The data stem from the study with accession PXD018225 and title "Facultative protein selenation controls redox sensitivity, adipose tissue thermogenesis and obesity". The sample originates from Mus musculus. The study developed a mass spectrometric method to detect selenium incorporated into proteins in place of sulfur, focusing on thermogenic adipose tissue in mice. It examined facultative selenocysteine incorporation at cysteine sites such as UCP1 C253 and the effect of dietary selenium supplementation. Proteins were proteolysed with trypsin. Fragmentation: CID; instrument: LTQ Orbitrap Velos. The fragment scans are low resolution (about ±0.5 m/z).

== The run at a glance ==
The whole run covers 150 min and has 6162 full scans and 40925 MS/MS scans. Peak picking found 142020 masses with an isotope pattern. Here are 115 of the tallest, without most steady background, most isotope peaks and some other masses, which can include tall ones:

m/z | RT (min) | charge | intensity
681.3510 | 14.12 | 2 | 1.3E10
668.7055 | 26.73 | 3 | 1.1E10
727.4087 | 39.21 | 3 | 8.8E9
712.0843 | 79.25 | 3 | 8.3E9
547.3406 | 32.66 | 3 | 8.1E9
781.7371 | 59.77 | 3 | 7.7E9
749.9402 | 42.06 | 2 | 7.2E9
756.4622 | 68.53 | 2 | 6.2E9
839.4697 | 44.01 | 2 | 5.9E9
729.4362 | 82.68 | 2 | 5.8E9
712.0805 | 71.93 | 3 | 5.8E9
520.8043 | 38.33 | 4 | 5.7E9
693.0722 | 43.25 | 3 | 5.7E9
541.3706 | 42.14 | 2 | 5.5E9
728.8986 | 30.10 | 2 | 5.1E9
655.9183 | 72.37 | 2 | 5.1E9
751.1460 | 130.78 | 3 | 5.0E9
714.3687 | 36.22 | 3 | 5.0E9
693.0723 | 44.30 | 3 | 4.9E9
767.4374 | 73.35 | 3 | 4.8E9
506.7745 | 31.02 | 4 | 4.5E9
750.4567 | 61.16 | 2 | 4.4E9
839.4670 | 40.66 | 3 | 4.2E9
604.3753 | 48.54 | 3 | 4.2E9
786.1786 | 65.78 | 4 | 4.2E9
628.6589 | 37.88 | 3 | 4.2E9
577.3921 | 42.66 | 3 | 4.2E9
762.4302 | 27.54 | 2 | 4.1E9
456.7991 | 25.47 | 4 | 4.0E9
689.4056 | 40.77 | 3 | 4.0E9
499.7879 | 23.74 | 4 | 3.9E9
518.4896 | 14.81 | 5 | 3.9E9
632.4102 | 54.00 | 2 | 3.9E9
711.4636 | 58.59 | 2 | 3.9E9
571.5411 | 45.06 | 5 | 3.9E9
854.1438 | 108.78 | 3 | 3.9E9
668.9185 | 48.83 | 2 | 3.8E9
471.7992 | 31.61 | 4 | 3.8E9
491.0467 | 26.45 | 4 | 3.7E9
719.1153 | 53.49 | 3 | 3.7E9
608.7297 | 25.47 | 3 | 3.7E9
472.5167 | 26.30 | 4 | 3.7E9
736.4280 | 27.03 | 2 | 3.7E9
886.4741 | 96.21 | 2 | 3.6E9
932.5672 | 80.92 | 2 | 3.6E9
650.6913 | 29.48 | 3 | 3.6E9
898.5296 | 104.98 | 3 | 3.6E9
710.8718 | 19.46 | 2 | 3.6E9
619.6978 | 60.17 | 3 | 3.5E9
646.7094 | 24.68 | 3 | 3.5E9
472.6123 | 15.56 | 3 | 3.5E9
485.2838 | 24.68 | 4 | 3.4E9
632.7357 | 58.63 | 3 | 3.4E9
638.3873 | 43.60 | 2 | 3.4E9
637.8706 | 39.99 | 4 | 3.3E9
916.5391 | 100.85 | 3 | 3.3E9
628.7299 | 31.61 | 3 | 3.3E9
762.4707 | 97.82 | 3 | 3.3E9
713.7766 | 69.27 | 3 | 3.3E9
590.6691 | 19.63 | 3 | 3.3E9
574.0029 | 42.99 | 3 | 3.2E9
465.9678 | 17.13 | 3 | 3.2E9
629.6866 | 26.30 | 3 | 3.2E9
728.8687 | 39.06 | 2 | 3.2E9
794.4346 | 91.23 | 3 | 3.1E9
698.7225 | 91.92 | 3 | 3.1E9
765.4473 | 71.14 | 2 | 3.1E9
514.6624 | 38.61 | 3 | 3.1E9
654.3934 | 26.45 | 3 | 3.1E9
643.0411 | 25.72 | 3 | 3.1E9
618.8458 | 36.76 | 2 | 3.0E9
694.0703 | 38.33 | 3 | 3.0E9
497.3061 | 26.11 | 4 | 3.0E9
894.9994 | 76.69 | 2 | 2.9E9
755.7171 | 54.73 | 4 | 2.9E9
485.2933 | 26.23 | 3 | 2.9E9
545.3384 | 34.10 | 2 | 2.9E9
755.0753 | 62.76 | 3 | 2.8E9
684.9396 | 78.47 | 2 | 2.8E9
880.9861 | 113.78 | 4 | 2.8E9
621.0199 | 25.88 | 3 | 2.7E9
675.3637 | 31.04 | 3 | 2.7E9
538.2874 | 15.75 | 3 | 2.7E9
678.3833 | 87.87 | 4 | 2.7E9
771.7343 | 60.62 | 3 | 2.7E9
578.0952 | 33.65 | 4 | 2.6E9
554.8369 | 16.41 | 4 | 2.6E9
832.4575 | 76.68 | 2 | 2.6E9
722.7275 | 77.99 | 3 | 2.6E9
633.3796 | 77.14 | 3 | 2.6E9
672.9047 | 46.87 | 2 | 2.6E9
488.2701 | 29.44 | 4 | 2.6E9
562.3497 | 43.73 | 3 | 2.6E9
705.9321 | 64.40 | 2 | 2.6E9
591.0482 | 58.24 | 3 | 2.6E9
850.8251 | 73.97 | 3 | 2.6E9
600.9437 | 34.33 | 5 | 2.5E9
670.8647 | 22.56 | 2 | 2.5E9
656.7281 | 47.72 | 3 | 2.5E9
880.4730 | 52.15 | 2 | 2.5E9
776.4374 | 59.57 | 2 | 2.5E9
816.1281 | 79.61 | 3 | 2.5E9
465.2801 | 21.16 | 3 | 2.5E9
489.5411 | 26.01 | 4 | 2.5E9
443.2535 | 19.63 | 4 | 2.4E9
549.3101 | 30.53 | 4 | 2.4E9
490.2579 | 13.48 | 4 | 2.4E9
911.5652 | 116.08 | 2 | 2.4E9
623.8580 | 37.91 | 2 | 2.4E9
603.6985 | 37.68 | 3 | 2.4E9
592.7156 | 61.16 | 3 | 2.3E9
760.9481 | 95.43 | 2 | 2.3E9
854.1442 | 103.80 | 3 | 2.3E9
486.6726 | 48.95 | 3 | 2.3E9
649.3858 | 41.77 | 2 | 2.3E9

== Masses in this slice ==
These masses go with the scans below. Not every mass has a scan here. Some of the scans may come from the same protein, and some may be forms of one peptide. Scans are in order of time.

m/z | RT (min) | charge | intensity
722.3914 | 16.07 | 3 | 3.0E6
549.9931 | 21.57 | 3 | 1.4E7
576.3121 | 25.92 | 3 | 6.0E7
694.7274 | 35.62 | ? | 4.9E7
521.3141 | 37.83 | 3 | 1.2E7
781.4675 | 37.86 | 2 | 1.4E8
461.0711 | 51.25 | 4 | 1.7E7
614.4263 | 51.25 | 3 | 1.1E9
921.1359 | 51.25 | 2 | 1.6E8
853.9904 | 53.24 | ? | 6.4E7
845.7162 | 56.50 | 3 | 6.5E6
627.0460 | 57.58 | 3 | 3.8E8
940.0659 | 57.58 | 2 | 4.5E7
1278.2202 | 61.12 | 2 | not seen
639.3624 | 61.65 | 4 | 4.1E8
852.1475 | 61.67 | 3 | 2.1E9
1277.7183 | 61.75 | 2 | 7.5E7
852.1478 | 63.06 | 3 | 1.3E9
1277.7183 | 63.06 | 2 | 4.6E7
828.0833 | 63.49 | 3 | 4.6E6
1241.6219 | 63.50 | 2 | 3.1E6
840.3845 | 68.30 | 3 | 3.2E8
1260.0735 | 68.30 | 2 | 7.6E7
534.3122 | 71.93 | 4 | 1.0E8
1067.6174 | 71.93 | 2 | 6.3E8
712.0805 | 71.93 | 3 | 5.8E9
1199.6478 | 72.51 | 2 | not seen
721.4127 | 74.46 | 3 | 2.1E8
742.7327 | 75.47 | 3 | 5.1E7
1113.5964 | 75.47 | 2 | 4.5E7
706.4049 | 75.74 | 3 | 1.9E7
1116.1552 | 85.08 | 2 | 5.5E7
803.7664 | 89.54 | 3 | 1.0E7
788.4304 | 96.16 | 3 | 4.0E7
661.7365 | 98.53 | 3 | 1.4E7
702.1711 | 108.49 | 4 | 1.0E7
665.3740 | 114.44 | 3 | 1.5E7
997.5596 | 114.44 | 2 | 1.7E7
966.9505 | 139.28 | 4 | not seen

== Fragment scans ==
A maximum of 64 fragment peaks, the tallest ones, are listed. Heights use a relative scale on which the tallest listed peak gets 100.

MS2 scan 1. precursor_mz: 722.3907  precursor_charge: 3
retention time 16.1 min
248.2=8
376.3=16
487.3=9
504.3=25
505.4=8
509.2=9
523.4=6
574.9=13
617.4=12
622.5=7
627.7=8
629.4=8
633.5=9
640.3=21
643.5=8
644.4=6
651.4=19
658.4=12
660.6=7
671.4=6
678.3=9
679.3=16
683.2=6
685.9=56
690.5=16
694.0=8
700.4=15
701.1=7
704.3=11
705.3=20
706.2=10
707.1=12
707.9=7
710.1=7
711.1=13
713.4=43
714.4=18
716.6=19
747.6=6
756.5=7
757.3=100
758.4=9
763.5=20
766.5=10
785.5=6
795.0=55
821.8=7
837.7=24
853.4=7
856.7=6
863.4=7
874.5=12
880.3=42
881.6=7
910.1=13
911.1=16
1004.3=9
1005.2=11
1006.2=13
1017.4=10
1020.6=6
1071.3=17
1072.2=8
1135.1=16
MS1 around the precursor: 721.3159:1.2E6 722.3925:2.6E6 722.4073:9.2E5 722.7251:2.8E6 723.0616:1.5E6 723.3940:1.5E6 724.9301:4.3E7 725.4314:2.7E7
Candidate: (tmt)-DASHPLGLQHNDGAFK(tmt) [0.99]
Source protein: Tudor domain-containing protein 3 (Tdrd3, Q91W18)
Interpreted peaks:
| m/z | ion |
|---|---|
| 376.3 | y1 |
| 509.2 | y7^2 or y12^3 |
| 523.4 | y2 |
| 574.9 | b9^2 |
| 640.3 | b4 |
| 643.5 | b10^2 |
| 651.4 | y4 |
| 658.4 | y10^2 |
| 700.4 | b11^2 |
| 716.6 | p-18^3 |
| 763.5 | y12^2 |
| 766.5 | y5 |
| 821.8 | b14^2 |
| 863.4 | y6-17 |
| 880.3 | y6 |
| 911.1 | y15^2 |
| 1017.4 | y7 |
| 1020.6 | b8 |

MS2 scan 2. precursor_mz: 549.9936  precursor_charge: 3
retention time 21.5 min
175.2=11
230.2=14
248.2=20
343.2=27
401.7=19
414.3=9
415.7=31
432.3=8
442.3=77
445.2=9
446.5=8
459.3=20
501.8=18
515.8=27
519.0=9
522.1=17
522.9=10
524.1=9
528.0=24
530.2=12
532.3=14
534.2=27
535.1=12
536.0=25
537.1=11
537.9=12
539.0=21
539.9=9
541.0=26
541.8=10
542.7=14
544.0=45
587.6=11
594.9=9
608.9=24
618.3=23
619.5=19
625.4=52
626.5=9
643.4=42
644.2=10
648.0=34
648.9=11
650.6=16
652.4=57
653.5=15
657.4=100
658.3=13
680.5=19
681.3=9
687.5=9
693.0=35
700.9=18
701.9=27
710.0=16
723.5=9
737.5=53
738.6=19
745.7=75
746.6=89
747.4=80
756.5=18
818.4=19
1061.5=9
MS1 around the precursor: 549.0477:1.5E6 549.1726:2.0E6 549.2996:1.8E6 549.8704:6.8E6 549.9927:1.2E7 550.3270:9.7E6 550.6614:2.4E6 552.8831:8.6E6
Candidate: (tmt)-K(tmt)NESLWSVAR [0.99]
Source protein: Glycerol-3-phosphate acyltransferase 1, mitochondrial (Gpam, Q61586)
Interpreted peaks:
| m/z | ion |
|---|---|
| 175.2 | y1 |
| 414.3 | y4-18 |
| 415.7 | b3^2 |
| 432.3 | y4 |
| 459.3 | b4^2 |
| 515.8 | b5^2 |
| 544.0 | p-18^3 |
| 587.6 | b1 |
| 608.9 | b6^2 |
| 618.3 | y5 |
| 643.4 | b7-18^2 |
| 652.4 | b7^2 |
| 693.0 | b8-18^2 |
| 701.9 | b8^2 |
| 737.5 | b9^2 |
| 818.4 | y7 |
| 1061.5 | y9 |

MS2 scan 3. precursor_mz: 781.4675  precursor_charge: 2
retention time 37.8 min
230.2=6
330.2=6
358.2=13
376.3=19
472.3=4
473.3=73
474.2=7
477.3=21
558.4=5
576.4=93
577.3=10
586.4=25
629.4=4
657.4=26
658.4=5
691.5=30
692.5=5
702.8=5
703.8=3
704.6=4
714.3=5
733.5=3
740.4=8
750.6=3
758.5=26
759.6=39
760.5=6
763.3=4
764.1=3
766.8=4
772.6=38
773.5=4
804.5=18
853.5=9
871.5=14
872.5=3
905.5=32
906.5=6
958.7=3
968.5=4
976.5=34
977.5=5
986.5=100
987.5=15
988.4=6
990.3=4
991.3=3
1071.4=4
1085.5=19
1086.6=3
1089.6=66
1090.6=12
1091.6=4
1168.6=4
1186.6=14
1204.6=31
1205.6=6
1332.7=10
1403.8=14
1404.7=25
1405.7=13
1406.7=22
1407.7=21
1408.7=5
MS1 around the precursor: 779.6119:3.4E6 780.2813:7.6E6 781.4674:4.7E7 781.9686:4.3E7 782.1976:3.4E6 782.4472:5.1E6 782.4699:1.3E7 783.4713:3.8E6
Candidate: (tmt)-QDLATLDVTK(tmt) [0.99]
Source protein: Eukaryotic translation initiation factor 2 subunit 3, X-linked (Eif2s3x, Q9Z0N1) (or a close relative)
Interpreted peaks:
| m/z | ion |
|---|---|
| 330.2 | a1 |
| 358.2 | b1 |
| 376.3 | y1 |
| 473.3 | b2 |
| 474.2 | b2 M+1 |
| 477.3 | y2 |
| 576.4 | y3 |
| 577.3 | y3 M+1 |
| 586.4 | b3 |
| 629.4 | a4 |
| 657.4 | b4 |
| 658.4 | b4 M+1 |
| 691.5 | y4 |
| 692.5 | y4 M+1 |
| 740.4 | b5-18 |
| 758.5 | b5 |
| 772.6 | p-18^2 |
| 804.5 | y5 |
| 853.5 | b6-18 |
| 871.5 | b6 |
| 872.5 | b6 M+1 |
| 905.5 | y6 |
| 906.5 | y6 M+1 |
| 968.5 | b7-18 |
| 976.5 | y7 |
| 977.5 | y7 M+1 |
| 986.5 | b7 |
| 987.5 | b7 M+1 |
| 1085.5 | b8 |
| 1086.6 | b8 M+1 |
| 1089.6 | y8 |
| 1090.6 | y8 M+1 |
| 1168.6 | b9-18 |
| 1186.6 | b9 |
| 1204.6 | y9 |
| 1205.6 | y9 M+1 |

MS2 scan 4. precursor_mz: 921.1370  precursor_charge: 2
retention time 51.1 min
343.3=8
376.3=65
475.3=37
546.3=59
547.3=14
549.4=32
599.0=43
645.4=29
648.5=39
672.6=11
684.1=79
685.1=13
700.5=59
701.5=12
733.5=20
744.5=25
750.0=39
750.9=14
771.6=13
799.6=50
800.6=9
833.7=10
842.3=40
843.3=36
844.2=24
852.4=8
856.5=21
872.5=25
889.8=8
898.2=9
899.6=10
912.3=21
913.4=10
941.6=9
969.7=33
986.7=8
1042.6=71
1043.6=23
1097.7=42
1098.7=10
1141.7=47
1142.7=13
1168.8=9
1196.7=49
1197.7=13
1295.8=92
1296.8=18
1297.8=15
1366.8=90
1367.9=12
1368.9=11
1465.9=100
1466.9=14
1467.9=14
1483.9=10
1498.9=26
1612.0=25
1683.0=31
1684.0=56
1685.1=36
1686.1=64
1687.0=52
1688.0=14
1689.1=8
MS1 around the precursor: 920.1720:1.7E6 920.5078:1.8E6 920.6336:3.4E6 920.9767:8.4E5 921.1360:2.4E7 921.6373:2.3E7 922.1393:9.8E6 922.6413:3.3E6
Candidate: (tmt)-LK(tmt)VGLQVVAVK(tmt) [0.99]
Source protein: 60 kDa heat shock protein, mitochondrial (Hspd1, P63038)
Interpreted peaks:
| m/z | ion |
|---|---|
| 343.3 | b1 |
| 376.3 | y1 |
| 475.3 | y2 |
| 546.3 | y3 |
| 547.3 | y3 M+1 |
| 549.4 | b6^2 |
| 599.0 | b7^2 |
| 645.4 | y4 |
| 648.5 | b8^2 |
| 672.6 | a2 |
| 684.1 | b9^2 |
| 700.5 | b2 |
| 701.5 | b2 M+1 |
| 733.5 | b10^2 |
| 744.5 | y5 |
| 750.0 | y10^2 |
| 771.6 | a3 |
| 799.6 | b3 |
| 800.6 | b3 M+1 |
| 856.5 | b4 |
| 872.5 | y6 |
| 912.3 | p-18^2 |
| 941.6 | a5 |
| 969.7 | b5 |
| 1042.6 | y8 |
| 1043.6 | y8 M+1 |
| 1097.7 | b6 |
| 1098.7 | b6 M+1 |
| 1141.7 | y9 |
| 1142.7 | y9 M+1 |
| 1168.8 | a7 |
| 1196.7 | b7 |
| 1197.7 | b7 M+1 |
| 1295.8 | b8 |
| 1296.8 | b8 M+1 |
| 1366.8 | b9 |
| 1367.9 | b9 M+1 |
| 1465.9 | b10 |
| 1466.9 | b10 M+1 |
| 1498.9 | y10 |

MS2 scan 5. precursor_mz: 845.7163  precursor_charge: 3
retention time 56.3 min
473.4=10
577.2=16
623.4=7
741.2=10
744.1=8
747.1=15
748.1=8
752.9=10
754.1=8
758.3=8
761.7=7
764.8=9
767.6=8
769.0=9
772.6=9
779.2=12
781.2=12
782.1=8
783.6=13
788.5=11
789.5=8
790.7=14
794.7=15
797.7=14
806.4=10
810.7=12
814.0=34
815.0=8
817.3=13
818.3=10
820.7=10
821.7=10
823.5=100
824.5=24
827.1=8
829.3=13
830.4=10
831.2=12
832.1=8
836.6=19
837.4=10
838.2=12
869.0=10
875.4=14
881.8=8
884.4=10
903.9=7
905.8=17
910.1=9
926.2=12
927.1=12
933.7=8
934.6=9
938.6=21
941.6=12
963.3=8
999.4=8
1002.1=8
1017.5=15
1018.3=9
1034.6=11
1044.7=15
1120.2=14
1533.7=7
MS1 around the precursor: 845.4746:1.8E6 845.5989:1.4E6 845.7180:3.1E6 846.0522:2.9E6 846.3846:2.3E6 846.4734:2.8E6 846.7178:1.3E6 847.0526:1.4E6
Candidate: (tmt)-EEK(tmt)DPGMGAMGGMGGGM(ox)GGGMF [0.80] / (tmt)-EEK(tmt)DPGMGAMGGMGGGMGGGM(ox)F [0.05]
Source protein: 60 kDa heat shock protein, mitochondrial (Hspd1, P63038)
Interpreted peaks under the best match:
| m/z | ion |
|---|---|
| 623.4 | b7^2 |
| 752.9 | b10^2 |
| 772.6 | b11-18^2 |
| 781.2 | b11^2 |
| 875.4 | b13^2 |
| 903.9 | b14^2 |
| 1034.6 | b17^2 |
| 1120.2 | b20^2 |

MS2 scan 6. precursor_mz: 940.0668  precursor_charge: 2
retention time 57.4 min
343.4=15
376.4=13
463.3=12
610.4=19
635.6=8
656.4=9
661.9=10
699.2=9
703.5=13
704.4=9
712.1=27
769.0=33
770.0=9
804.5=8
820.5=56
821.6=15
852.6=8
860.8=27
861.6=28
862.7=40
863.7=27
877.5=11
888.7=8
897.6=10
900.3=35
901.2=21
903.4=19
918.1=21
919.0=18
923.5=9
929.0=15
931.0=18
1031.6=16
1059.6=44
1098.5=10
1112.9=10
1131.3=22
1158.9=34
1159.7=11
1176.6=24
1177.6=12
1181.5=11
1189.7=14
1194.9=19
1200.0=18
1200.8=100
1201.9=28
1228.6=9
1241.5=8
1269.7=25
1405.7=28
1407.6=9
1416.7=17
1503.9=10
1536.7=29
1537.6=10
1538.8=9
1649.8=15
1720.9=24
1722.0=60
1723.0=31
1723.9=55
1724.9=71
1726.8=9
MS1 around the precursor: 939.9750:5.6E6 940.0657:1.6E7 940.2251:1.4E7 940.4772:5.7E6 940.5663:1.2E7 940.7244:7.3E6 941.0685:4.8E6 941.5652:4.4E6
Candidate: (tmt)-LMC(nem)K(tmt)PIFSK(tmt) [0.99]
Source protein: Eukaryotic translation initiation factor 2 subunit 3, X-linked (Eif2s3x, Q9Z0N1) (or a close relative)
Interpreted peaks:
| m/z | ion |
|---|---|
| 376.4 | y1 |
| 463.3 | y2 |
| 610.4 | y3 |
| 703.5 | y7^2 |
| 769.0 | y8^2 |
| 820.5 | y5 |
| 821.6 | y5 M+1 |
| 931.0 | p-18^2 |
| 1031.6 | a4 |
| 1059.6 | b4 |
| 1269.7 | b6 |
| 1405.7 | y7 |
| 1416.7 | b7 |
| 1503.9 | b8 |
| 1536.7 | y8 |
| 1537.6 | y8 M+1 |

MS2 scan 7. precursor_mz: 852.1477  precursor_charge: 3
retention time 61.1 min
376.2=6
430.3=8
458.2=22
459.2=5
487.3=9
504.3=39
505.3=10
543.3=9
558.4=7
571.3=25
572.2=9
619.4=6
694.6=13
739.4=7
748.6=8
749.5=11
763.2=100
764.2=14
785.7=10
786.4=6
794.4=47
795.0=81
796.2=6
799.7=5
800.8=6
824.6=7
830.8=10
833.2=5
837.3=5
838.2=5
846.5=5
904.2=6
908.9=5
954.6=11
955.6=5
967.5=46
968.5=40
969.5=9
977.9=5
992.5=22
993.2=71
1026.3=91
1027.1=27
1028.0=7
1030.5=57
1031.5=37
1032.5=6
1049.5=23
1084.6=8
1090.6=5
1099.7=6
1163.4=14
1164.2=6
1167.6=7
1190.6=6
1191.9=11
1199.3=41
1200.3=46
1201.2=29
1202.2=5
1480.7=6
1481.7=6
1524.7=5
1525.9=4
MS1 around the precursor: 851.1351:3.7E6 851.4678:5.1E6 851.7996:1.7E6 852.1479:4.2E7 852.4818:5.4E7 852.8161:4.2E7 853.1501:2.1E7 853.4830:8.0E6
Candidate: (tmt)-C(nem)IPALDSLK(tmt)PANEDQK(tmt) [0.99]
Source protein: 60 kDa heat shock protein, mitochondrial (Hspd1, P63038)
Interpreted peaks:
| m/z | ion |
|---|---|
| 376.2 | y1 |
| 430.3 | a1 |
| 458.2 | b1 |
| 459.2 | b1 M+1 |
| 487.3 | y2-17 |
| 504.3 | y2 |
| 505.3 | y2 M+1 |
| 543.3 | a2 |
| 571.3 | b2 |
| 572.2 | b2 M+1 |
| 619.4 | y3 |
| 694.6 | y8^2 |
| 739.4 | b4 |
| 763.2 | b9^2 |
| 794.4 | y10^2 |
| 824.6 | a5 |
| 904.2 | b12^2 |
| 967.5 | b6 |
| 992.5 | y14^2 |
| 1026.3 | b14^2 |
| 1030.5 | y7 |
| 1031.5 | y7 M+1 |
| 1049.5 | y15^2 |
| 1090.6 | b15^2 |
| 1167.6 | b8 |
| 1524.7 | b9 |
| 1525.9 | b9 M+1 |

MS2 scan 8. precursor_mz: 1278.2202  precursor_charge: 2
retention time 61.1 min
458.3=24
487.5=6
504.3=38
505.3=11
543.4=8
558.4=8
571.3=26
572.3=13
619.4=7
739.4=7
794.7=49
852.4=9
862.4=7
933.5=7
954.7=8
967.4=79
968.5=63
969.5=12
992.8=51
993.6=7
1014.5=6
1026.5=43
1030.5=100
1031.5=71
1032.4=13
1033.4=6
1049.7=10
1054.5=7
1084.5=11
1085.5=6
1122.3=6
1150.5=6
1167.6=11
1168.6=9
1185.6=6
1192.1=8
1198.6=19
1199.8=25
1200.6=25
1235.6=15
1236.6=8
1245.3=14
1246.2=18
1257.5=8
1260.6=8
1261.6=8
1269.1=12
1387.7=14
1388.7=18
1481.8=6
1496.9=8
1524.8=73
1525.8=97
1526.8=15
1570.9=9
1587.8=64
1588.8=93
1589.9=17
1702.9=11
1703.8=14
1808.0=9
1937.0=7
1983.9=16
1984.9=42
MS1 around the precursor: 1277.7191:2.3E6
Candidate: (tmt)-C(nem)IPALDSLK(tmt)PANEDQK(tmt) at M+1 [0.98]
Source protein: 60 kDa heat shock protein, mitochondrial (Hspd1, P63038)
Interpreted peaks:
| m/z | ion |
|---|---|
| 458.3 | b1 |
| 504.3 | y2 |
| 505.3 | y2 M+1 |
| 543.4 | a2 |
| 571.3 | b2 |
| 572.3 | b2 M+1 |
| 619.4 | y3 |
| 739.4 | b4 |
| 794.7 | y10^2 |
| 852.4 | b5 |
| 862.4 | y5 |
| 933.5 | y6 |
| 967.4 | b6 |
| 992.8 | y14^2 |
| 1026.5 | a7 or b14^2 |
| 1030.5 | y7 |
| 1031.5 | y7 M+1 |
| 1054.5 | b7 |
| 1150.5 | b8-17 |
| 1167.6 | b8 |
| 1168.6 | b8 M+1 |
| 1387.7 | y8 |
| 1524.8 | b9 |
| 1570.9 | y10-17 |
| 1587.8 | y10 |
| 1702.9 | y11 |
| 1983.9 | y14 |

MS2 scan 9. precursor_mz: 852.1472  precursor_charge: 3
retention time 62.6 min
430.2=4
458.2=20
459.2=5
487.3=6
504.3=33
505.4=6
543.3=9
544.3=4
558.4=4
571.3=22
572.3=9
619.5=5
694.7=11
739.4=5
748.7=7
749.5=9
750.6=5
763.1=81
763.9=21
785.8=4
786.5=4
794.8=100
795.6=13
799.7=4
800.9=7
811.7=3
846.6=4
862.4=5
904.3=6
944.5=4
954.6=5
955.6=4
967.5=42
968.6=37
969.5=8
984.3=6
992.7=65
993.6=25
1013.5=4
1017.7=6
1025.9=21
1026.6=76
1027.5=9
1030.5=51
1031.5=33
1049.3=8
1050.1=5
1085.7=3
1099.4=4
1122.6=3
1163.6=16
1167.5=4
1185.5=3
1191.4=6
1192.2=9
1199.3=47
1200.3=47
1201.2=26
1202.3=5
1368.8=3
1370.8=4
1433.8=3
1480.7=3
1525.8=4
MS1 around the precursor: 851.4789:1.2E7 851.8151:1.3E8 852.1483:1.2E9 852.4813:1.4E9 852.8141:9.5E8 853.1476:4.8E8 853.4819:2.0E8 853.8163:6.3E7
Same precursor as scan 7, but 2 min later. Recurring here: scan 7's b14^2, y2, y3, y7, y8^2, y10^2, y14^2 and y15^2.
Candidate: (tmt)-C(nem)IPALDSLK(tmt)PANEDQK(tmt) [0.99]
Source protein: 60 kDa heat shock protein, mitochondrial (Hspd1, P63038)
Interpreted peaks:
| m/z | ion |
|---|---|
| 430.2 | a1 |
| 458.2 | b1 |
| 459.2 | b1 M+1 |
| 487.3 | y2-17 |
| 504.3 | y2 |
| 505.4 | y2 M+1 |
| 543.3 | a2 |
| 571.3 | b2 |
| 572.3 | b2 M+1 |
| 619.5 | y3 |
| 694.7 | y8^2 |
| 739.4 | b4 |
| 763.1 | b9^2 |
| 794.8 | y10^2 |
| 811.7 | b10^2 |
| 862.4 | y5 |
| 967.5 | b6 |
| 992.7 | y14^2 |
| 1013.5 | y7-17 |
| 1025.9 | b14^2 |
| 1030.5 | y7 |
| 1031.5 | y7 M+1 |
| 1049.3 | y15^2 |
| 1167.5 | b8 |
| 1370.8 | y8-17 |

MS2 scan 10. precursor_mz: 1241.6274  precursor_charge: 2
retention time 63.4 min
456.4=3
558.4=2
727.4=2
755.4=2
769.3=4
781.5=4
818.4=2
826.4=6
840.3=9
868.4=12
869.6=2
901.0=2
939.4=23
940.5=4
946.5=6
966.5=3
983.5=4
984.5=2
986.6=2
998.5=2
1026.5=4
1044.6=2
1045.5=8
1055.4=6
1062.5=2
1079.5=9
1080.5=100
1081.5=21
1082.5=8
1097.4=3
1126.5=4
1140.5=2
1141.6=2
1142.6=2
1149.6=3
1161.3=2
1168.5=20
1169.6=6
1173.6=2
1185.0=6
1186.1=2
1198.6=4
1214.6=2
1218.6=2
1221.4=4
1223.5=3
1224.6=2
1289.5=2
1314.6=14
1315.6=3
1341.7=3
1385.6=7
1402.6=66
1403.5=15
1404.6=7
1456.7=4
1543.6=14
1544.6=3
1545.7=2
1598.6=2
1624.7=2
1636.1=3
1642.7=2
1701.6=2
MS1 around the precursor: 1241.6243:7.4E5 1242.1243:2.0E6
Candidate: (ac)-AAGPQSSGAAVSAAAYPDSPVELPAR [0.90]
Source protein: Transmembrane protein 42 (Tmem42, Q9CR22)
Interpreted peaks:
| m/z | ion |
|---|---|
| 456.4 | y4 |
| 769.3 | b9 |
| 781.5 | y7 |
| 840.3 | b10 |
| 868.4 | y8 |
| 869.6 | y8 M+1 |
| 939.4 | b11 |
| 940.5 | b11 M+1 |
| 966.5 | y9-17 |
| 983.5 | y9 |
| 984.5 | y9 M+1 |
| 1026.5 | b12 |
| 1079.5 | b13-18 |
| 1080.5 | y10 |
| 1081.5 | y10 M+1 |
| 1097.4 | b13 |
| 1149.6 | y24^2 |
| 1168.5 | b14 |
| 1169.6 | b14 M+1 |
| 1185.0 | y25^2 |
| 1221.4 | b15-18 |
| 1314.6 | y12 |
| 1315.6 | y12 M+1 |
| 1402.6 | b16 |
| 1403.5 | b16 M+1 |
| 1456.7 | y14 |
| 1543.6 | y15 |
| 1544.6 | y15 M+1 |

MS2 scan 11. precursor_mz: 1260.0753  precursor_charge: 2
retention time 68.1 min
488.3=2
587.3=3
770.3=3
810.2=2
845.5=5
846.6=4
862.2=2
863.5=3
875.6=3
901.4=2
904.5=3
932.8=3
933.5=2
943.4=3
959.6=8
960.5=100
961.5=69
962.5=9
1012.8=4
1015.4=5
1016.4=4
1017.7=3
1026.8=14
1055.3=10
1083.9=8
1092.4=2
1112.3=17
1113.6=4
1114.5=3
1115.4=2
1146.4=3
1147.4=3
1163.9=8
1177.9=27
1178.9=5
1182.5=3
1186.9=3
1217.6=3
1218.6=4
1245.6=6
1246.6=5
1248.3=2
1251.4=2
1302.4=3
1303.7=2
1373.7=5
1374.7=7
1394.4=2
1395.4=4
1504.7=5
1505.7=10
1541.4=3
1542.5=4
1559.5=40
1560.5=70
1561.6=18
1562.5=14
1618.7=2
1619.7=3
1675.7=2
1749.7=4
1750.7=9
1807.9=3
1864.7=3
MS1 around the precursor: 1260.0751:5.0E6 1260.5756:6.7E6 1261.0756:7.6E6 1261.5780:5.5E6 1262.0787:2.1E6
Candidate: (tmt)-EEK(tmt)DPGMGAMGGMGGGMGGGMF [0.99]
Source protein: 60 kDa heat shock protein, mitochondrial (Hspd1, P63038)
Interpreted peaks:
| m/z | ion |
|---|---|
| 488.3 | b2 |
| 770.3 | y9 |
| 845.5 | b3 |
| 901.4 | y10 |
| 943.4 | b4-17 |
| 960.5 | b4 |
| 961.5 | b4 M+1 |
| 1015.4 | y12 |
| 1026.8 | b17^2 |
| 1055.3 | b18^2 |
| 1112.3 | b20^2 |
| 1146.4 | y13 |
| 1177.9 | b21^2 |
| 1245.6 | b7 |
| 1246.6 | b7 M+1 |
| 1373.7 | b9 |
| 1504.7 | b10 |
| 1559.5 | y18 |
| 1618.7 | b12 |
| 1749.7 | b13 |

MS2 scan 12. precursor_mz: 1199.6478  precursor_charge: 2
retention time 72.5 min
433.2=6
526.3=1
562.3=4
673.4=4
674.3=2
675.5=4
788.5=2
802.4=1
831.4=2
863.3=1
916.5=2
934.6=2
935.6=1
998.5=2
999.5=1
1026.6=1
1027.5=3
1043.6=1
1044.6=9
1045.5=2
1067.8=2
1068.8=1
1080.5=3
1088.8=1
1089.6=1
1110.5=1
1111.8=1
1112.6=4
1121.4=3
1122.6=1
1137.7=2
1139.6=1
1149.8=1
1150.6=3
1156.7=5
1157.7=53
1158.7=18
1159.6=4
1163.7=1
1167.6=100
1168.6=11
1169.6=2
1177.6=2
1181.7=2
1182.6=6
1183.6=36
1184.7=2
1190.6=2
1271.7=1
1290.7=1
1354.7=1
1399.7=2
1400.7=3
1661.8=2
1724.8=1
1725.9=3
Candidate: (tmt)-TLNDELEIIEGM(ox)K(tmt)FDR at M+1 [0.70]
Source protein: 60 kDa heat shock protein, mitochondrial (Hspd1, P63038), if the peptide is right
Interpreted peaks:
| m/z | ion |
|---|---|
| 673.4 | b4 |
| 674.3 | b4 M+1 |
| 1027.5 | b7-17 |
| 1044.6 | b7 |
| 1045.5 | b7 M+1 |
| 1157.7 | b8 |
| 1158.7 | b8 M+1 |
| 1399.7 | b10 |

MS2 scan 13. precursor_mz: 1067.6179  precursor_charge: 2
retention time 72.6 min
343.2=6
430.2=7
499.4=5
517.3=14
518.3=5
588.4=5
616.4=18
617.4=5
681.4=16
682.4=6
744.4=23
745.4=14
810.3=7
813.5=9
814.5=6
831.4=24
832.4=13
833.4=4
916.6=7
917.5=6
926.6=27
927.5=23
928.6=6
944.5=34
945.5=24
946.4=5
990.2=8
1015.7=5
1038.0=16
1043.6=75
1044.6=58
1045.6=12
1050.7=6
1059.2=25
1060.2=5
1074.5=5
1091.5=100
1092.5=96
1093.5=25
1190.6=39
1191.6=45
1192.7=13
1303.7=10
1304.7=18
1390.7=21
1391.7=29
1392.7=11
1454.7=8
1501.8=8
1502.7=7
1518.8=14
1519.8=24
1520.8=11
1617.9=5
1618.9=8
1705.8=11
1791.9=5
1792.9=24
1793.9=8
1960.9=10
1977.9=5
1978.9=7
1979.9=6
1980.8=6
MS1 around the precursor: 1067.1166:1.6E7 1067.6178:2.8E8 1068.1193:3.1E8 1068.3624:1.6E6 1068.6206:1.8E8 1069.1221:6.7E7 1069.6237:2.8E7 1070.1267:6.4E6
Candidate: (tmt)-ISSVQSIVPALEIANAHR [0.99]
Source protein: 60 kDa heat shock protein, mitochondrial (Hspd1, P63038)
Interpreted peaks:
| m/z | ion |
|---|---|
| 343.2 | b1 |
| 430.2 | b2 |
| 499.4 | b3-18 |
| 517.3 | b3 |
| 518.3 | b3 M+1 |
| 588.4 | a4 |
| 616.4 | b4 |
| 617.4 | b4 M+1 |
| 681.4 | y6 |
| 682.4 | y6 M+1 |
| 744.4 | b5 |
| 745.4 | b5 M+1 |
| 810.3 | y7 |
| 813.5 | b6-18 |
| 831.4 | b6 |
| 832.4 | b6 M+1 |
| 916.6 | a7 |
| 926.6 | b7-18 |
| 944.5 | b7 |
| 945.5 | b7 M+1 |
| 1015.7 | a8 |
| 1043.6 | b8 |
| 1044.6 | b8 M+1 |
| 1074.5 | y10-17 |
| 1091.5 | y10 |
| 1190.6 | y11 |
| 1303.7 | y12 |
| 1390.7 | y13 |
| 1501.8 | y14-17 |
| 1502.7 | y14-17 M+1 |
| 1518.8 | y14 |
| 1617.9 | y15 |
| 1791.9 | y17 |

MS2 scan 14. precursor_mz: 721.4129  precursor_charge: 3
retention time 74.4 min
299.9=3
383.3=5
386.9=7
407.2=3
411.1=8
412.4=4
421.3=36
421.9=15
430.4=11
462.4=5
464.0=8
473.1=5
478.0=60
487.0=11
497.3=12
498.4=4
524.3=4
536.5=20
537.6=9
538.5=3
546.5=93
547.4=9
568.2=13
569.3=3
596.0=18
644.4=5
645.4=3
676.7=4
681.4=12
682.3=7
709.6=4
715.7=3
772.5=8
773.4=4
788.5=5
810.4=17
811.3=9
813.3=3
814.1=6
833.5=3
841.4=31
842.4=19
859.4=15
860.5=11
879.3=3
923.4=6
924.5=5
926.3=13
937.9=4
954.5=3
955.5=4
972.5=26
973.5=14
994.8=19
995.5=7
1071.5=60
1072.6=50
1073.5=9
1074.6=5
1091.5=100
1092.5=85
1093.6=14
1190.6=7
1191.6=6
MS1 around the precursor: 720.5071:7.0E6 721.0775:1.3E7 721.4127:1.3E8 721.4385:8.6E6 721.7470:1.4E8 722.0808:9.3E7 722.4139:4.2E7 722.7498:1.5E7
Against scan 13, this peptide measures about 28.00 Da heavier. The peaks in common include scan 13's y6, y7, y10 and y11. Moved by the same mass: scan 13's b4 to 644.4, b5 to 772.5, b6 to 859.4, b7 to 972.5, b8 to 1071.5.
Candidate: (tmt)-ISS(fo)VQSIVPALEIANAHR [0.60] / (tmt)-IS(fo)SVQSIVPALEIANAHR [0.30]
Source protein: 60 kDa heat shock protein, mitochondrial (Hspd1, P63038)
Interpreted peaks under the best match:
| m/z | ion |
|---|---|
| 383.3 | y3 |
| 430.4 | b2 or b6^2 |
| 462.4 | y8^2 |
| 487.0 | b7^2 |
| 497.3 | y4 |
| 498.4 | y4 M+1 |
| 536.5 | b8^2 |
| 546.5 | y10^2 |
| 568.2 | y5 |
| 569.3 | y5 M+1 |
| 596.0 | y11^2 |
| 644.4 | b4 |
| 681.4 | y6 |
| 772.5 | b5 |
| 773.4 | b5 M+1 |
| 810.4 | y7 |
| 811.3 | y7 M+1 |
| 833.5 | b14^2 |
| 841.4 | b6-18 |
| 859.4 | b6 |
| 923.4 | y8 |
| 926.3 | b16^2 |
| 954.5 | b7-18 |
| 955.5 | b7-17 |
| 972.5 | b7 |
| 973.5 | b7 M+1 |
| 994.8 | b17^2 |
| 1071.5 | b8 |
| 1072.6 | b8 M+1 |
| 1091.5 | y10 |
| 1092.5 | y10 M+1 |
| 1190.6 | y11 |
| 1191.6 | y11 M+1 |

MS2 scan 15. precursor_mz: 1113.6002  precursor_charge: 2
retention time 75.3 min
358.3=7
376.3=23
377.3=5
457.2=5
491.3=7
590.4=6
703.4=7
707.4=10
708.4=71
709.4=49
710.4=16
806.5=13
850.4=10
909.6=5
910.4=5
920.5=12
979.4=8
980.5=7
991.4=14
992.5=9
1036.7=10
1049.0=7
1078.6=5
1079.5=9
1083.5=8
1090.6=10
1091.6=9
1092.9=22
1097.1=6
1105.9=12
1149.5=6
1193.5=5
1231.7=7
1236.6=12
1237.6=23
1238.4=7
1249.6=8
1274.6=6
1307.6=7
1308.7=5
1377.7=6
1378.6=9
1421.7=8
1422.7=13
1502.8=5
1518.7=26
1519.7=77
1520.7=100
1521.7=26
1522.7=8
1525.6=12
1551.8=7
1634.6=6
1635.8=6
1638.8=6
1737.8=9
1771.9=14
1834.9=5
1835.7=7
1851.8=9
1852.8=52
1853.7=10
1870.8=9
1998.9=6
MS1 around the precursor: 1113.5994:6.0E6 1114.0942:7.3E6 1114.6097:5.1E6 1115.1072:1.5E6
Candidate: (tmt)-YSIDPSVVNISDEMAK(tmt) [0.90]
Source protein: Sodium bicarbonate cotransporter 3 (Slc4a7, Q8BTY2)
Interpreted peaks:
| m/z | ion |
|---|---|
| 358.3 | y1-18 |
| 376.3 | y1 |
| 377.3 | y1 M+1 |
| 707.4 | y4 |
| 708.4 | b4 |
| 909.6 | y6 |
| 991.4 | b7 |
| 992.5 | b7 M+1 |
| 1090.6 | b8 |
| 1091.6 | b8 M+1 |
| 1421.7 | y11 |
| 1502.8 | b12-17 |
| 1518.7 | y12 |
| 1519.7 | b12 |

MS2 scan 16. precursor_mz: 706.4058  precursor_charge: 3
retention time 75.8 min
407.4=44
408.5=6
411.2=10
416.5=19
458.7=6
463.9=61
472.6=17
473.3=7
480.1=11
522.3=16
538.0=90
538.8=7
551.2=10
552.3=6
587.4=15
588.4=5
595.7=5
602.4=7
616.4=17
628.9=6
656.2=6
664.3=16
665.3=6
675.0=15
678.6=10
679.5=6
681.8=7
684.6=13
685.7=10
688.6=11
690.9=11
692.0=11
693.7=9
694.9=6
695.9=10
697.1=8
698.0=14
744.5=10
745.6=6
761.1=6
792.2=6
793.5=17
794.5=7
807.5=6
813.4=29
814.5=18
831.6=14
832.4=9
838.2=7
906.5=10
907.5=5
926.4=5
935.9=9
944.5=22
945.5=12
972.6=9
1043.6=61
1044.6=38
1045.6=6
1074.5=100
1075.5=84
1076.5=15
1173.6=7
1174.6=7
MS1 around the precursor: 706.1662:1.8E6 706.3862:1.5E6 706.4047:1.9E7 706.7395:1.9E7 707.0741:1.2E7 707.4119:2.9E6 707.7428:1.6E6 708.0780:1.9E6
Compared with scan 13, the neutral mass is about 17.03 Da lighter. Recurring here: scan 13's b4, b5, b6, b7 and b8. Moved by the same mass: that scan's y6 to 664.3, y7 to 793.5, y10 to 1074.5, y11 to 1173.6.
Candidate: (tmt)-ISSVQSIVPALEIAN(-nh3)AHR [0.70]
Source protein: 60 kDa heat shock protein, mitochondrial (Hspd1, P63038), if the peptide is right
Interpreted peaks:
| m/z | ion |
|---|---|
| 480.1 | y4 |
| 538.0 | y10^2 |
| 551.2 | y5 |
| 587.4 | y11^2 |
| 616.4 | b4 |
| 664.3 | y6 |
| 665.3 | y6 M+1 |
| 744.5 | b5 |
| 793.5 | y7 |
| 794.5 | y7 M+1 |
| 813.4 | b6-18 |
| 831.6 | b6 |
| 906.5 | y8 |
| 907.5 | y8 M+1 |
| 944.5 | b7 |
| 945.5 | b7 M+1 |
| 1043.6 | b8 |
| 1044.6 | b8 M+1 |
| 1074.5 | y10 |
| 1075.5 | y10 M+1 |
| 1173.6 | y11 |

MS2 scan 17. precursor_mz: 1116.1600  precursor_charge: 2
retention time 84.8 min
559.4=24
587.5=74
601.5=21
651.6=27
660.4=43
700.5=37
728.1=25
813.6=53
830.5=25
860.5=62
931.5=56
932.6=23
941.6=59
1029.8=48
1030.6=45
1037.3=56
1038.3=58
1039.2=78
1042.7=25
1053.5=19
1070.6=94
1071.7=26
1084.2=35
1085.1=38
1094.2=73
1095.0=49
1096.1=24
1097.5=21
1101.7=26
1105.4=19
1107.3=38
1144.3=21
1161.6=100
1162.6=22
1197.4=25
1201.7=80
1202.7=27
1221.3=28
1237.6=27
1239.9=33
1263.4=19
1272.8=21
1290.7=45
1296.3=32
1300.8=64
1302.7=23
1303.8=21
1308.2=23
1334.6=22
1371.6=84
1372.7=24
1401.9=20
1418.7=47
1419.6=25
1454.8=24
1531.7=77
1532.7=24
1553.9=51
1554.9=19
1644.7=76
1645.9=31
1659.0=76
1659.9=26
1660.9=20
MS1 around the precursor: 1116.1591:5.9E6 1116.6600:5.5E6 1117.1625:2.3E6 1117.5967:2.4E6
Candidate: (tmt)-K(tmt)ILQEMVATVSPGMIR [0.99]
Source protein: Glycerol-3-phosphate acyltransferase 1, mitochondrial (Gpam, Q61586)
Interpreted peaks:
| m/z | ion |
|---|---|
| 559.4 | a1 |
| 587.5 | b1 |
| 660.4 | y6 |
| 700.5 | b2 |
| 813.6 | b3 |
| 860.5 | y8 |
| 931.5 | y9 |
| 932.6 | y9 M+1 |
| 941.6 | b4 |
| 1042.7 | a5 |
| 1053.5 | b5-17 |
| 1070.6 | b5 |
| 1071.7 | b5 M+1 |
| 1107.3 | p-18^2 |
| 1161.6 | y11 |
| 1162.6 | y11 M+1 |
| 1201.7 | b6 |
| 1202.7 | b6 M+1 |
| 1272.8 | a7 |
| 1290.7 | y12 |
| 1300.8 | b7 |
| 1418.7 | y13 |
| 1419.6 | y13 M+1 |
| 1454.8 | b9-18 |
| 1531.7 | y14 |
| 1532.7 | y14 M+1 |
| 1553.9 | b10-18 |
| 1554.9 | b10-18 M+1 |
| 1644.7 | y15 |
| 1645.9 | y15 M+1 |
| 1659.0 | b11 |
| 1659.9 | b11 M+1 |

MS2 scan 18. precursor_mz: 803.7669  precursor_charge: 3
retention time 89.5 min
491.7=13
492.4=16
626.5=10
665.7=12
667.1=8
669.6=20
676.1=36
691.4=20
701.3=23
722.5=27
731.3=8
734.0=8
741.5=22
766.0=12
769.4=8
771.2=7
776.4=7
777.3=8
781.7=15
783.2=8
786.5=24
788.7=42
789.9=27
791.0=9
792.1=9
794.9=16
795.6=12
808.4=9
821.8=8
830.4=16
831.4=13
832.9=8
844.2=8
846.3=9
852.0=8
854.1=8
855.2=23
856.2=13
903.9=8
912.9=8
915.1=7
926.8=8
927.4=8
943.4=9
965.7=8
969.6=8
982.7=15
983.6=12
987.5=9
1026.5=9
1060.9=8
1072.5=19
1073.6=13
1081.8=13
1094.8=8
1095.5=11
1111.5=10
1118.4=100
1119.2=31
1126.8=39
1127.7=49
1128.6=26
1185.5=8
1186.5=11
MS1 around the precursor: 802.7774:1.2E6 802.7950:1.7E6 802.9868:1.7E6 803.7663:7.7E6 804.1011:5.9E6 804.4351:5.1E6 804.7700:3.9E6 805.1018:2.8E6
Candidate: (tmt)-T(fo)LNDELEIIEGMK(tmt)FDR [0.85]
Source protein: 60 kDa heat shock protein, mitochondrial (Hspd1, P63038)
Interpreted peaks:
| m/z | ion |
|---|---|
| 669.6 | y9^2 |
| 701.3 | b4 |
| 776.4 | y4-18 |
| 808.4 | b12^2 |
| 830.4 | b5 |
| 855.2 | y12^2 |
| 912.9 | y13^2 |
| 943.4 | b6 |
| 969.6 | y14^2 |
| 982.7 | y6 |
| 1026.5 | y15^2 |
| 1060.9 | b14^2 |
| 1072.5 | b7 |
| 1073.6 | b7 M+1 |
| 1111.5 | y7 |
| 1118.4 | b15^2 |
| 1185.5 | b8 |

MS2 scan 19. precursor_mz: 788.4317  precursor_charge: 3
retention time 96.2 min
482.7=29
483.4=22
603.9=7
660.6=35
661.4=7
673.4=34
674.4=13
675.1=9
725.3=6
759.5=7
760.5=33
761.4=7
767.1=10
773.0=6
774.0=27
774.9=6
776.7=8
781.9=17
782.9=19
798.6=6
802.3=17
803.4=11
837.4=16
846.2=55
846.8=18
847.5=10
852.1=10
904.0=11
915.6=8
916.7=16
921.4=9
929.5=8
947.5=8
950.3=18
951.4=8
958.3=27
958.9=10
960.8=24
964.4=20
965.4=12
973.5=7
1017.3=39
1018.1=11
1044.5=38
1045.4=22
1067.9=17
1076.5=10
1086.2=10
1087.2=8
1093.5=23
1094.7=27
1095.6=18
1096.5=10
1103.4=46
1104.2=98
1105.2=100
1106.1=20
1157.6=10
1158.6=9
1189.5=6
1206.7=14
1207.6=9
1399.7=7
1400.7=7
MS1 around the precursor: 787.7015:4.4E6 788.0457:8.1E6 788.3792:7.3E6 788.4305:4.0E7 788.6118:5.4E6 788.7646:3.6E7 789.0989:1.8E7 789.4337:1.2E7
Candidate: (tmt)-TLNDELEIIEGMK(tmt)FD(-h2o)R [0.75]
Source protein: 60 kDa heat shock protein, mitochondrial (Hspd1, P63038), if the peptide is right
Interpreted peaks:
| m/z | ion |
|---|---|
| 482.7 | y6^2 |
| 603.9 | y8^2 |
| 660.6 | y9^2 |
| 673.4 | b4 |
| 674.4 | b4 M+1 |
| 725.3 | y10^2 |
| 781.9 | y11^2 |
| 802.3 | b5 |
| 803.4 | b5 M+1 |
| 846.2 | y12^2 |
| 904.0 | y13^2 |
| 915.6 | b6 |
| 947.5 | y6-17 |
| 964.4 | y6 |
| 965.4 | y6 M+1 |
| 973.5 | b13^2 |
| 1017.3 | y15^2 |
| 1044.5 | b7 |
| 1045.4 | b7 M+1 |
| 1076.5 | y7-17 |
| 1086.2 | b15-18^2 |
| 1093.5 | y7 |
| 1157.6 | b8 |
| 1206.7 | y8 |
| 1207.6 | y8 M+1 |
| 1399.7 | b10 |
| 1400.7 | b10 M+1 |

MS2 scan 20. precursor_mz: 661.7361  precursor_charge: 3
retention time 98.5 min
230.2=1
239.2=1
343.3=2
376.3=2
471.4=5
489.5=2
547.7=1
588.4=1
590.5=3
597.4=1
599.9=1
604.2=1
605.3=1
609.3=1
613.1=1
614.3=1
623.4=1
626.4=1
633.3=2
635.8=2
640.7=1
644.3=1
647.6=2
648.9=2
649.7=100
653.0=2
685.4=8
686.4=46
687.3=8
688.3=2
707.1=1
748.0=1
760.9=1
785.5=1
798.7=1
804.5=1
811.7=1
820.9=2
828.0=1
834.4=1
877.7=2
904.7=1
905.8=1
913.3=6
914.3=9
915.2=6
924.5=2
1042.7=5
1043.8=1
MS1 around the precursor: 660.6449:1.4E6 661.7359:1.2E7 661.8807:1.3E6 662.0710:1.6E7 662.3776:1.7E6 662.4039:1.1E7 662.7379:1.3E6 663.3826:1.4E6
Candidate: (tmt)-LC(nem)DVRPFLPVLK(tmt) [0.99]
Source protein: Phosphatidylinositol 4,5-bisphosphate 3-kinase catalytic subunit beta isoform (Pik3cb, Q8BTI9)
Interpreted peaks:
| m/z | ion |
|---|---|
| 376.3 | y1 |
| 489.5 | y2 |
| 649.7 | y9^2 |
| 685.4 | y4 |
| 686.4 | b3 |
| 687.3 | b3 M+1 |
| 820.9 | y11^2 |
| 1042.7 | y7 |
| 1043.8 | y7 M+1 |

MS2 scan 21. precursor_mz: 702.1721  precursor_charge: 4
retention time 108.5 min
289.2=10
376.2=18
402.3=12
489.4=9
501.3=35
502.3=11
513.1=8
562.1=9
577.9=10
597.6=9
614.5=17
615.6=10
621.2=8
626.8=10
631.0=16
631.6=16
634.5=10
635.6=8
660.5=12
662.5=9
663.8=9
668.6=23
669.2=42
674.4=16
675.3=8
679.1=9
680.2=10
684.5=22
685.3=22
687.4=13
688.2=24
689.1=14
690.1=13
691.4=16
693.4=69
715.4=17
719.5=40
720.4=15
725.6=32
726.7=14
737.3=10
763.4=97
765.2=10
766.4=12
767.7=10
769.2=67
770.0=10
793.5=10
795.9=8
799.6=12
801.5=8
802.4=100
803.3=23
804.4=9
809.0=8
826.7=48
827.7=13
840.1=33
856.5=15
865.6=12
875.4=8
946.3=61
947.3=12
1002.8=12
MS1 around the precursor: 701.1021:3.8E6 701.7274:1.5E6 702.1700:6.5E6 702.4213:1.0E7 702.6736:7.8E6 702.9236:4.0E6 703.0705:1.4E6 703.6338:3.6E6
Candidate: (tmt)-K(tmt)PLVIIAEDVDGE(-h2o)ALSTLVLNR [0.75] / (tmt)-K(tmt)PLVIIAEDVD(-h2o)GEALSTLVLNR [0.10]
Source protein: 60 kDa heat shock protein, mitochondrial (Hspd1, P63038)
Interpreted peaks under the best match:
| m/z | ion |
|---|---|
| 289.2 | y2 |
| 402.3 | y3 |
| 501.3 | y4 |
| 502.3 | y4 M+1 |
| 562.1 | b6^2 |
| 577.9 | y11^2 |
| 597.6 | b7^2 |
| 684.5 | b2 |
| 685.3 | y13^2 |
| 715.4 | y6 |
| 719.5 | b9^2 |
| 769.2 | b10^2 |
| 802.4 | y7 |
| 803.3 | y7 M+1 |
| 826.7 | b11^2 |
| 946.3 | b14^2 |
| 1002.8 | b15^2 |

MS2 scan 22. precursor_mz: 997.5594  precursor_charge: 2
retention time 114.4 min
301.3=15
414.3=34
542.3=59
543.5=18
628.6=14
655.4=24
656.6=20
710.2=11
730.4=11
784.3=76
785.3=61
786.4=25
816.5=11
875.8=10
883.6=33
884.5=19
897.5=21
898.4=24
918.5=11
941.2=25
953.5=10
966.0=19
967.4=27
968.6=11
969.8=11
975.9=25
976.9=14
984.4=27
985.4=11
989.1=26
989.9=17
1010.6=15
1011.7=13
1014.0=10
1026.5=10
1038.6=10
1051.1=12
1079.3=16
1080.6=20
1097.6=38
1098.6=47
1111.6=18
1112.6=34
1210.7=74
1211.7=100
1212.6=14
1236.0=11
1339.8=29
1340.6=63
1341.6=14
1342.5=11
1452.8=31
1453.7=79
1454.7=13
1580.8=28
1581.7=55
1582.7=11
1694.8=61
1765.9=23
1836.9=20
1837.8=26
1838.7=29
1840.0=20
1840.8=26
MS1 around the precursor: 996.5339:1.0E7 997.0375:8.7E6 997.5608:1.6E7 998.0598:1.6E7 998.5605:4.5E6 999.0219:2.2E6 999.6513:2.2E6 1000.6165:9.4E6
Candidate: (tmt)-ALQLC(nem)TLLPYYSVR [0.99]
Source protein: Diacylglycerol kinase epsilon (Dgke, Q9R1C6)
Interpreted peaks:
| m/z | ion |
|---|---|
| 301.3 | b1 |
| 414.3 | b2 |
| 542.3 | b3 |
| 543.5 | b3 M+1 |
| 655.4 | b4 |
| 784.3 | y6 |
| 883.6 | b5 |
| 884.5 | b5 M+1 |
| 897.5 | y7 |
| 967.4 | b6-17 |
| 984.4 | b6 |
| 985.4 | b6 M+1 |
| 1010.6 | y8 |
| 1080.6 | b7-17 |
| 1097.6 | b7 |
| 1111.6 | y9 |
| 1210.7 | b8 |
| 1339.8 | y10 |
| 1452.8 | y11 |
| 1580.8 | y12 |

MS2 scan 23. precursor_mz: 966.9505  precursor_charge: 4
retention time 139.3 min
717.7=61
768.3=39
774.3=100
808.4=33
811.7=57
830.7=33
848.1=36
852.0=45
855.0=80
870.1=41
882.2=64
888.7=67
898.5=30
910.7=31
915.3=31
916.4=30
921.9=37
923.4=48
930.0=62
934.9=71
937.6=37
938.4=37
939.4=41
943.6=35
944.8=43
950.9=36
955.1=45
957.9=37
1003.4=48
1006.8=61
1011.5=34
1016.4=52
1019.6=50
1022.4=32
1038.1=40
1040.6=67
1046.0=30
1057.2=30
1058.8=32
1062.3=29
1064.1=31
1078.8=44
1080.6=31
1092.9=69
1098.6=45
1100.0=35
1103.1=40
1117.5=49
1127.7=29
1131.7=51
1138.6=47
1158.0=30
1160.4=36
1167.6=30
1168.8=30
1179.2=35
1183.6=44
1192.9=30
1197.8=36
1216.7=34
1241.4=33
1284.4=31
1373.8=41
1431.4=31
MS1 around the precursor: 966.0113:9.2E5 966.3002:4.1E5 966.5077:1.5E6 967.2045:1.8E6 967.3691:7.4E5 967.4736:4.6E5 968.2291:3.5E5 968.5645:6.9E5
Candidate: (tmt)-VQFILGTEDDDEEHIPHDLFTEMDELC(nem)YR at M+1 [0.99]
Source protein: Sodium bicarbonate cotransporter 3 (Slc4a7, Q8BTY2)
Interpreted peaks:
| m/z | ion |
|---|---|
| 808.4 | y5 |
| 830.7 | b5 |
| 923.4 | y6 |
| 1103.1 | b17^2 |
| 1183.6 | y8 |

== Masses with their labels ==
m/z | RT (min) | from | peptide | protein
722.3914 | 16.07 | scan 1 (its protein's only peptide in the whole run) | (tmt)-DASHPLGLQHNDGAFK(tmt) | Tdrd3 (rests on one peptide)
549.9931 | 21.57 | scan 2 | (tmt)-K(tmt)NESLWSVAR | Gpam
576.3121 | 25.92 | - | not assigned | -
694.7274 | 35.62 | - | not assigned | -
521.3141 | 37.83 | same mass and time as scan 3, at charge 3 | (tmt)-QDLATLDVTK(tmt) | Eif2s3x (or a close relative)
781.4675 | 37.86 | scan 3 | (tmt)-QDLATLDVTK(tmt) | Eif2s3x (or a close relative)
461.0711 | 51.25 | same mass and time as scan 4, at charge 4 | (tmt)-LK(tmt)VGLQVVAVK(tmt) | Hspd1
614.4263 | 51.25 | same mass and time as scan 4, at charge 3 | (tmt)-LK(tmt)VGLQVVAVK(tmt) | Hspd1
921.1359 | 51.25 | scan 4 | (tmt)-LK(tmt)VGLQVVAVK(tmt) | Hspd1
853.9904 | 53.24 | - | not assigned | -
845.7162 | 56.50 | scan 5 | (tmt)-EEK(tmt)DPGMGAMGGMGGGM(ox)GGGMF (site uncertain) | Hspd1
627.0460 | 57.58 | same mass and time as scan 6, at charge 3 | (tmt)-LMC(nem)K(tmt)PIFSK(tmt) | Eif2s3x (or a close relative)
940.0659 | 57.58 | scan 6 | (tmt)-LMC(nem)K(tmt)PIFSK(tmt) | Eif2s3x (or a close relative)
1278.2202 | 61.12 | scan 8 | (tmt)-C(nem)IPALDSLK(tmt)PANEDQK(tmt) at M+1 | Hspd1
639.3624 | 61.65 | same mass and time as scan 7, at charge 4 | (tmt)-C(nem)IPALDSLK(tmt)PANEDQK(tmt) | Hspd1
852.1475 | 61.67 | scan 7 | (tmt)-C(nem)IPALDSLK(tmt)PANEDQK(tmt) | Hspd1
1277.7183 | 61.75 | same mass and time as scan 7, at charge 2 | (tmt)-C(nem)IPALDSLK(tmt)PANEDQK(tmt) | Hspd1
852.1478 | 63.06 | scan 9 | (tmt)-C(nem)IPALDSLK(tmt)PANEDQK(tmt) | Hspd1
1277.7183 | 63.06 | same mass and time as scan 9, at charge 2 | (tmt)-C(nem)IPALDSLK(tmt)PANEDQK(tmt) | Hspd1
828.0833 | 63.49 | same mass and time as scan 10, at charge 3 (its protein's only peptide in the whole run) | (ac)-AAGPQSSGAAVSAAAYPDSPVELPAR | Tmem42 (rests on one peptide)
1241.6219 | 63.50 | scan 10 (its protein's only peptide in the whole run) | (ac)-AAGPQSSGAAVSAAAYPDSPVELPAR | Tmem42 (rests on one peptide)
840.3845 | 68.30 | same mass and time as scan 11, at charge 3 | (tmt)-EEK(tmt)DPGMGAMGGMGGGMGGGMF | Hspd1
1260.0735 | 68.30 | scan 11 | (tmt)-EEK(tmt)DPGMGAMGGMGGGMGGGMF | Hspd1
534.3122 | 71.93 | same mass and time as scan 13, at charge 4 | (tmt)-ISSVQSIVPALEIANAHR | Hspd1
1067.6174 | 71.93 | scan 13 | (tmt)-ISSVQSIVPALEIANAHR | Hspd1
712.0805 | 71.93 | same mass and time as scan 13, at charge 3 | (tmt)-ISSVQSIVPALEIANAHR | Hspd1
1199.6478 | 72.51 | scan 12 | (tmt)-TLNDELEIIEGM(ox)K(tmt)FDR at M+1 (uncertain) | Hspd1, if the peptide is right
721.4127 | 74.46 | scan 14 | (tmt)-ISS(fo)VQSIVPALEIANAHR (site uncertain) | Hspd1
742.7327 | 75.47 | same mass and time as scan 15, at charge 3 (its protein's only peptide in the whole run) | (tmt)-YSIDPSVVNISDEMAK(tmt) | Slc4a7 (rests on one peptide)
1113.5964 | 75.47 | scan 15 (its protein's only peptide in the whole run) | (tmt)-YSIDPSVVNISDEMAK(tmt) | Slc4a7 (rests on one peptide)
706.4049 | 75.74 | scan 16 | (tmt)-ISSVQSIVPALEIAN(-nh3)AHR (uncertain) | Hspd1, if the peptide is right
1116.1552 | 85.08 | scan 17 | (tmt)-K(tmt)ILQEMVATVSPGMIR | Gpam
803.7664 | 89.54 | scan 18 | (tmt)-T(fo)LNDELEIIEGMK(tmt)FDR | Hspd1
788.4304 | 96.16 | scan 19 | (tmt)-TLNDELEIIEGMK(tmt)FD(-h2o)R (uncertain) | Hspd1, if the peptide is right
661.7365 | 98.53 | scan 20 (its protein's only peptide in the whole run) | (tmt)-LC(nem)DVRPFLPVLK(tmt) | Pik3cb (rests on one peptide)
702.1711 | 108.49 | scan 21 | (tmt)-K(tmt)PLVIIAEDVDGE(-h2o)ALSTLVLNR (site uncertain) | Hspd1
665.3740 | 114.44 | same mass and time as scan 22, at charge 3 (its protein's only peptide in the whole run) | (tmt)-ALQLC(nem)TLLPYYSVR | Dgke (rests on one peptide)
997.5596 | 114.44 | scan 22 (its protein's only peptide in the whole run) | (tmt)-ALQLC(nem)TLLPYYSVR | Dgke (rests on one peptide)
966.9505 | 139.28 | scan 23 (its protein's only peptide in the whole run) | (tmt)-VQFILGTEDDDEEHIPHDLFTEMDELC(nem)YR at M+1 | Slc4a7 (rests on one peptide)

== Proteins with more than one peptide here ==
- Scans 2 and 17: 2 peptides of Glycerol-3-phosphate acyltransferase 1, mitochondrial (Gpam, Q61586). These scans cover residues 172-187 and 374-383 of its 827 residues.
- Scans 3 and 6: 2 peptides of Eukaryotic translation initiation factor 2 subunit 3, X-linked (Eif2s3x, Q9Z0N1). These scans cover residues 18-27 and 309-317 of its 472 residues. Each could also come from a close relative.
- Scans 4, 5, 7, 8, 9, 11, 13, 14, 18 and 21: 6 peptides of 60 kDa heat shock protein, mitochondrial (Hspd1, P63038). These scans cover residues 206-221, 251-301, 447-462 and 552-573 of its 573 residues. Scans 12, 16 and 19 may belong here too.
- Scans 15 and 23: 2 peptides of Sodium bicarbonate cotransporter 3 (Slc4a7, Q8BTY2). These scans cover residues 99-127 and 971-986 of its 1034 residues.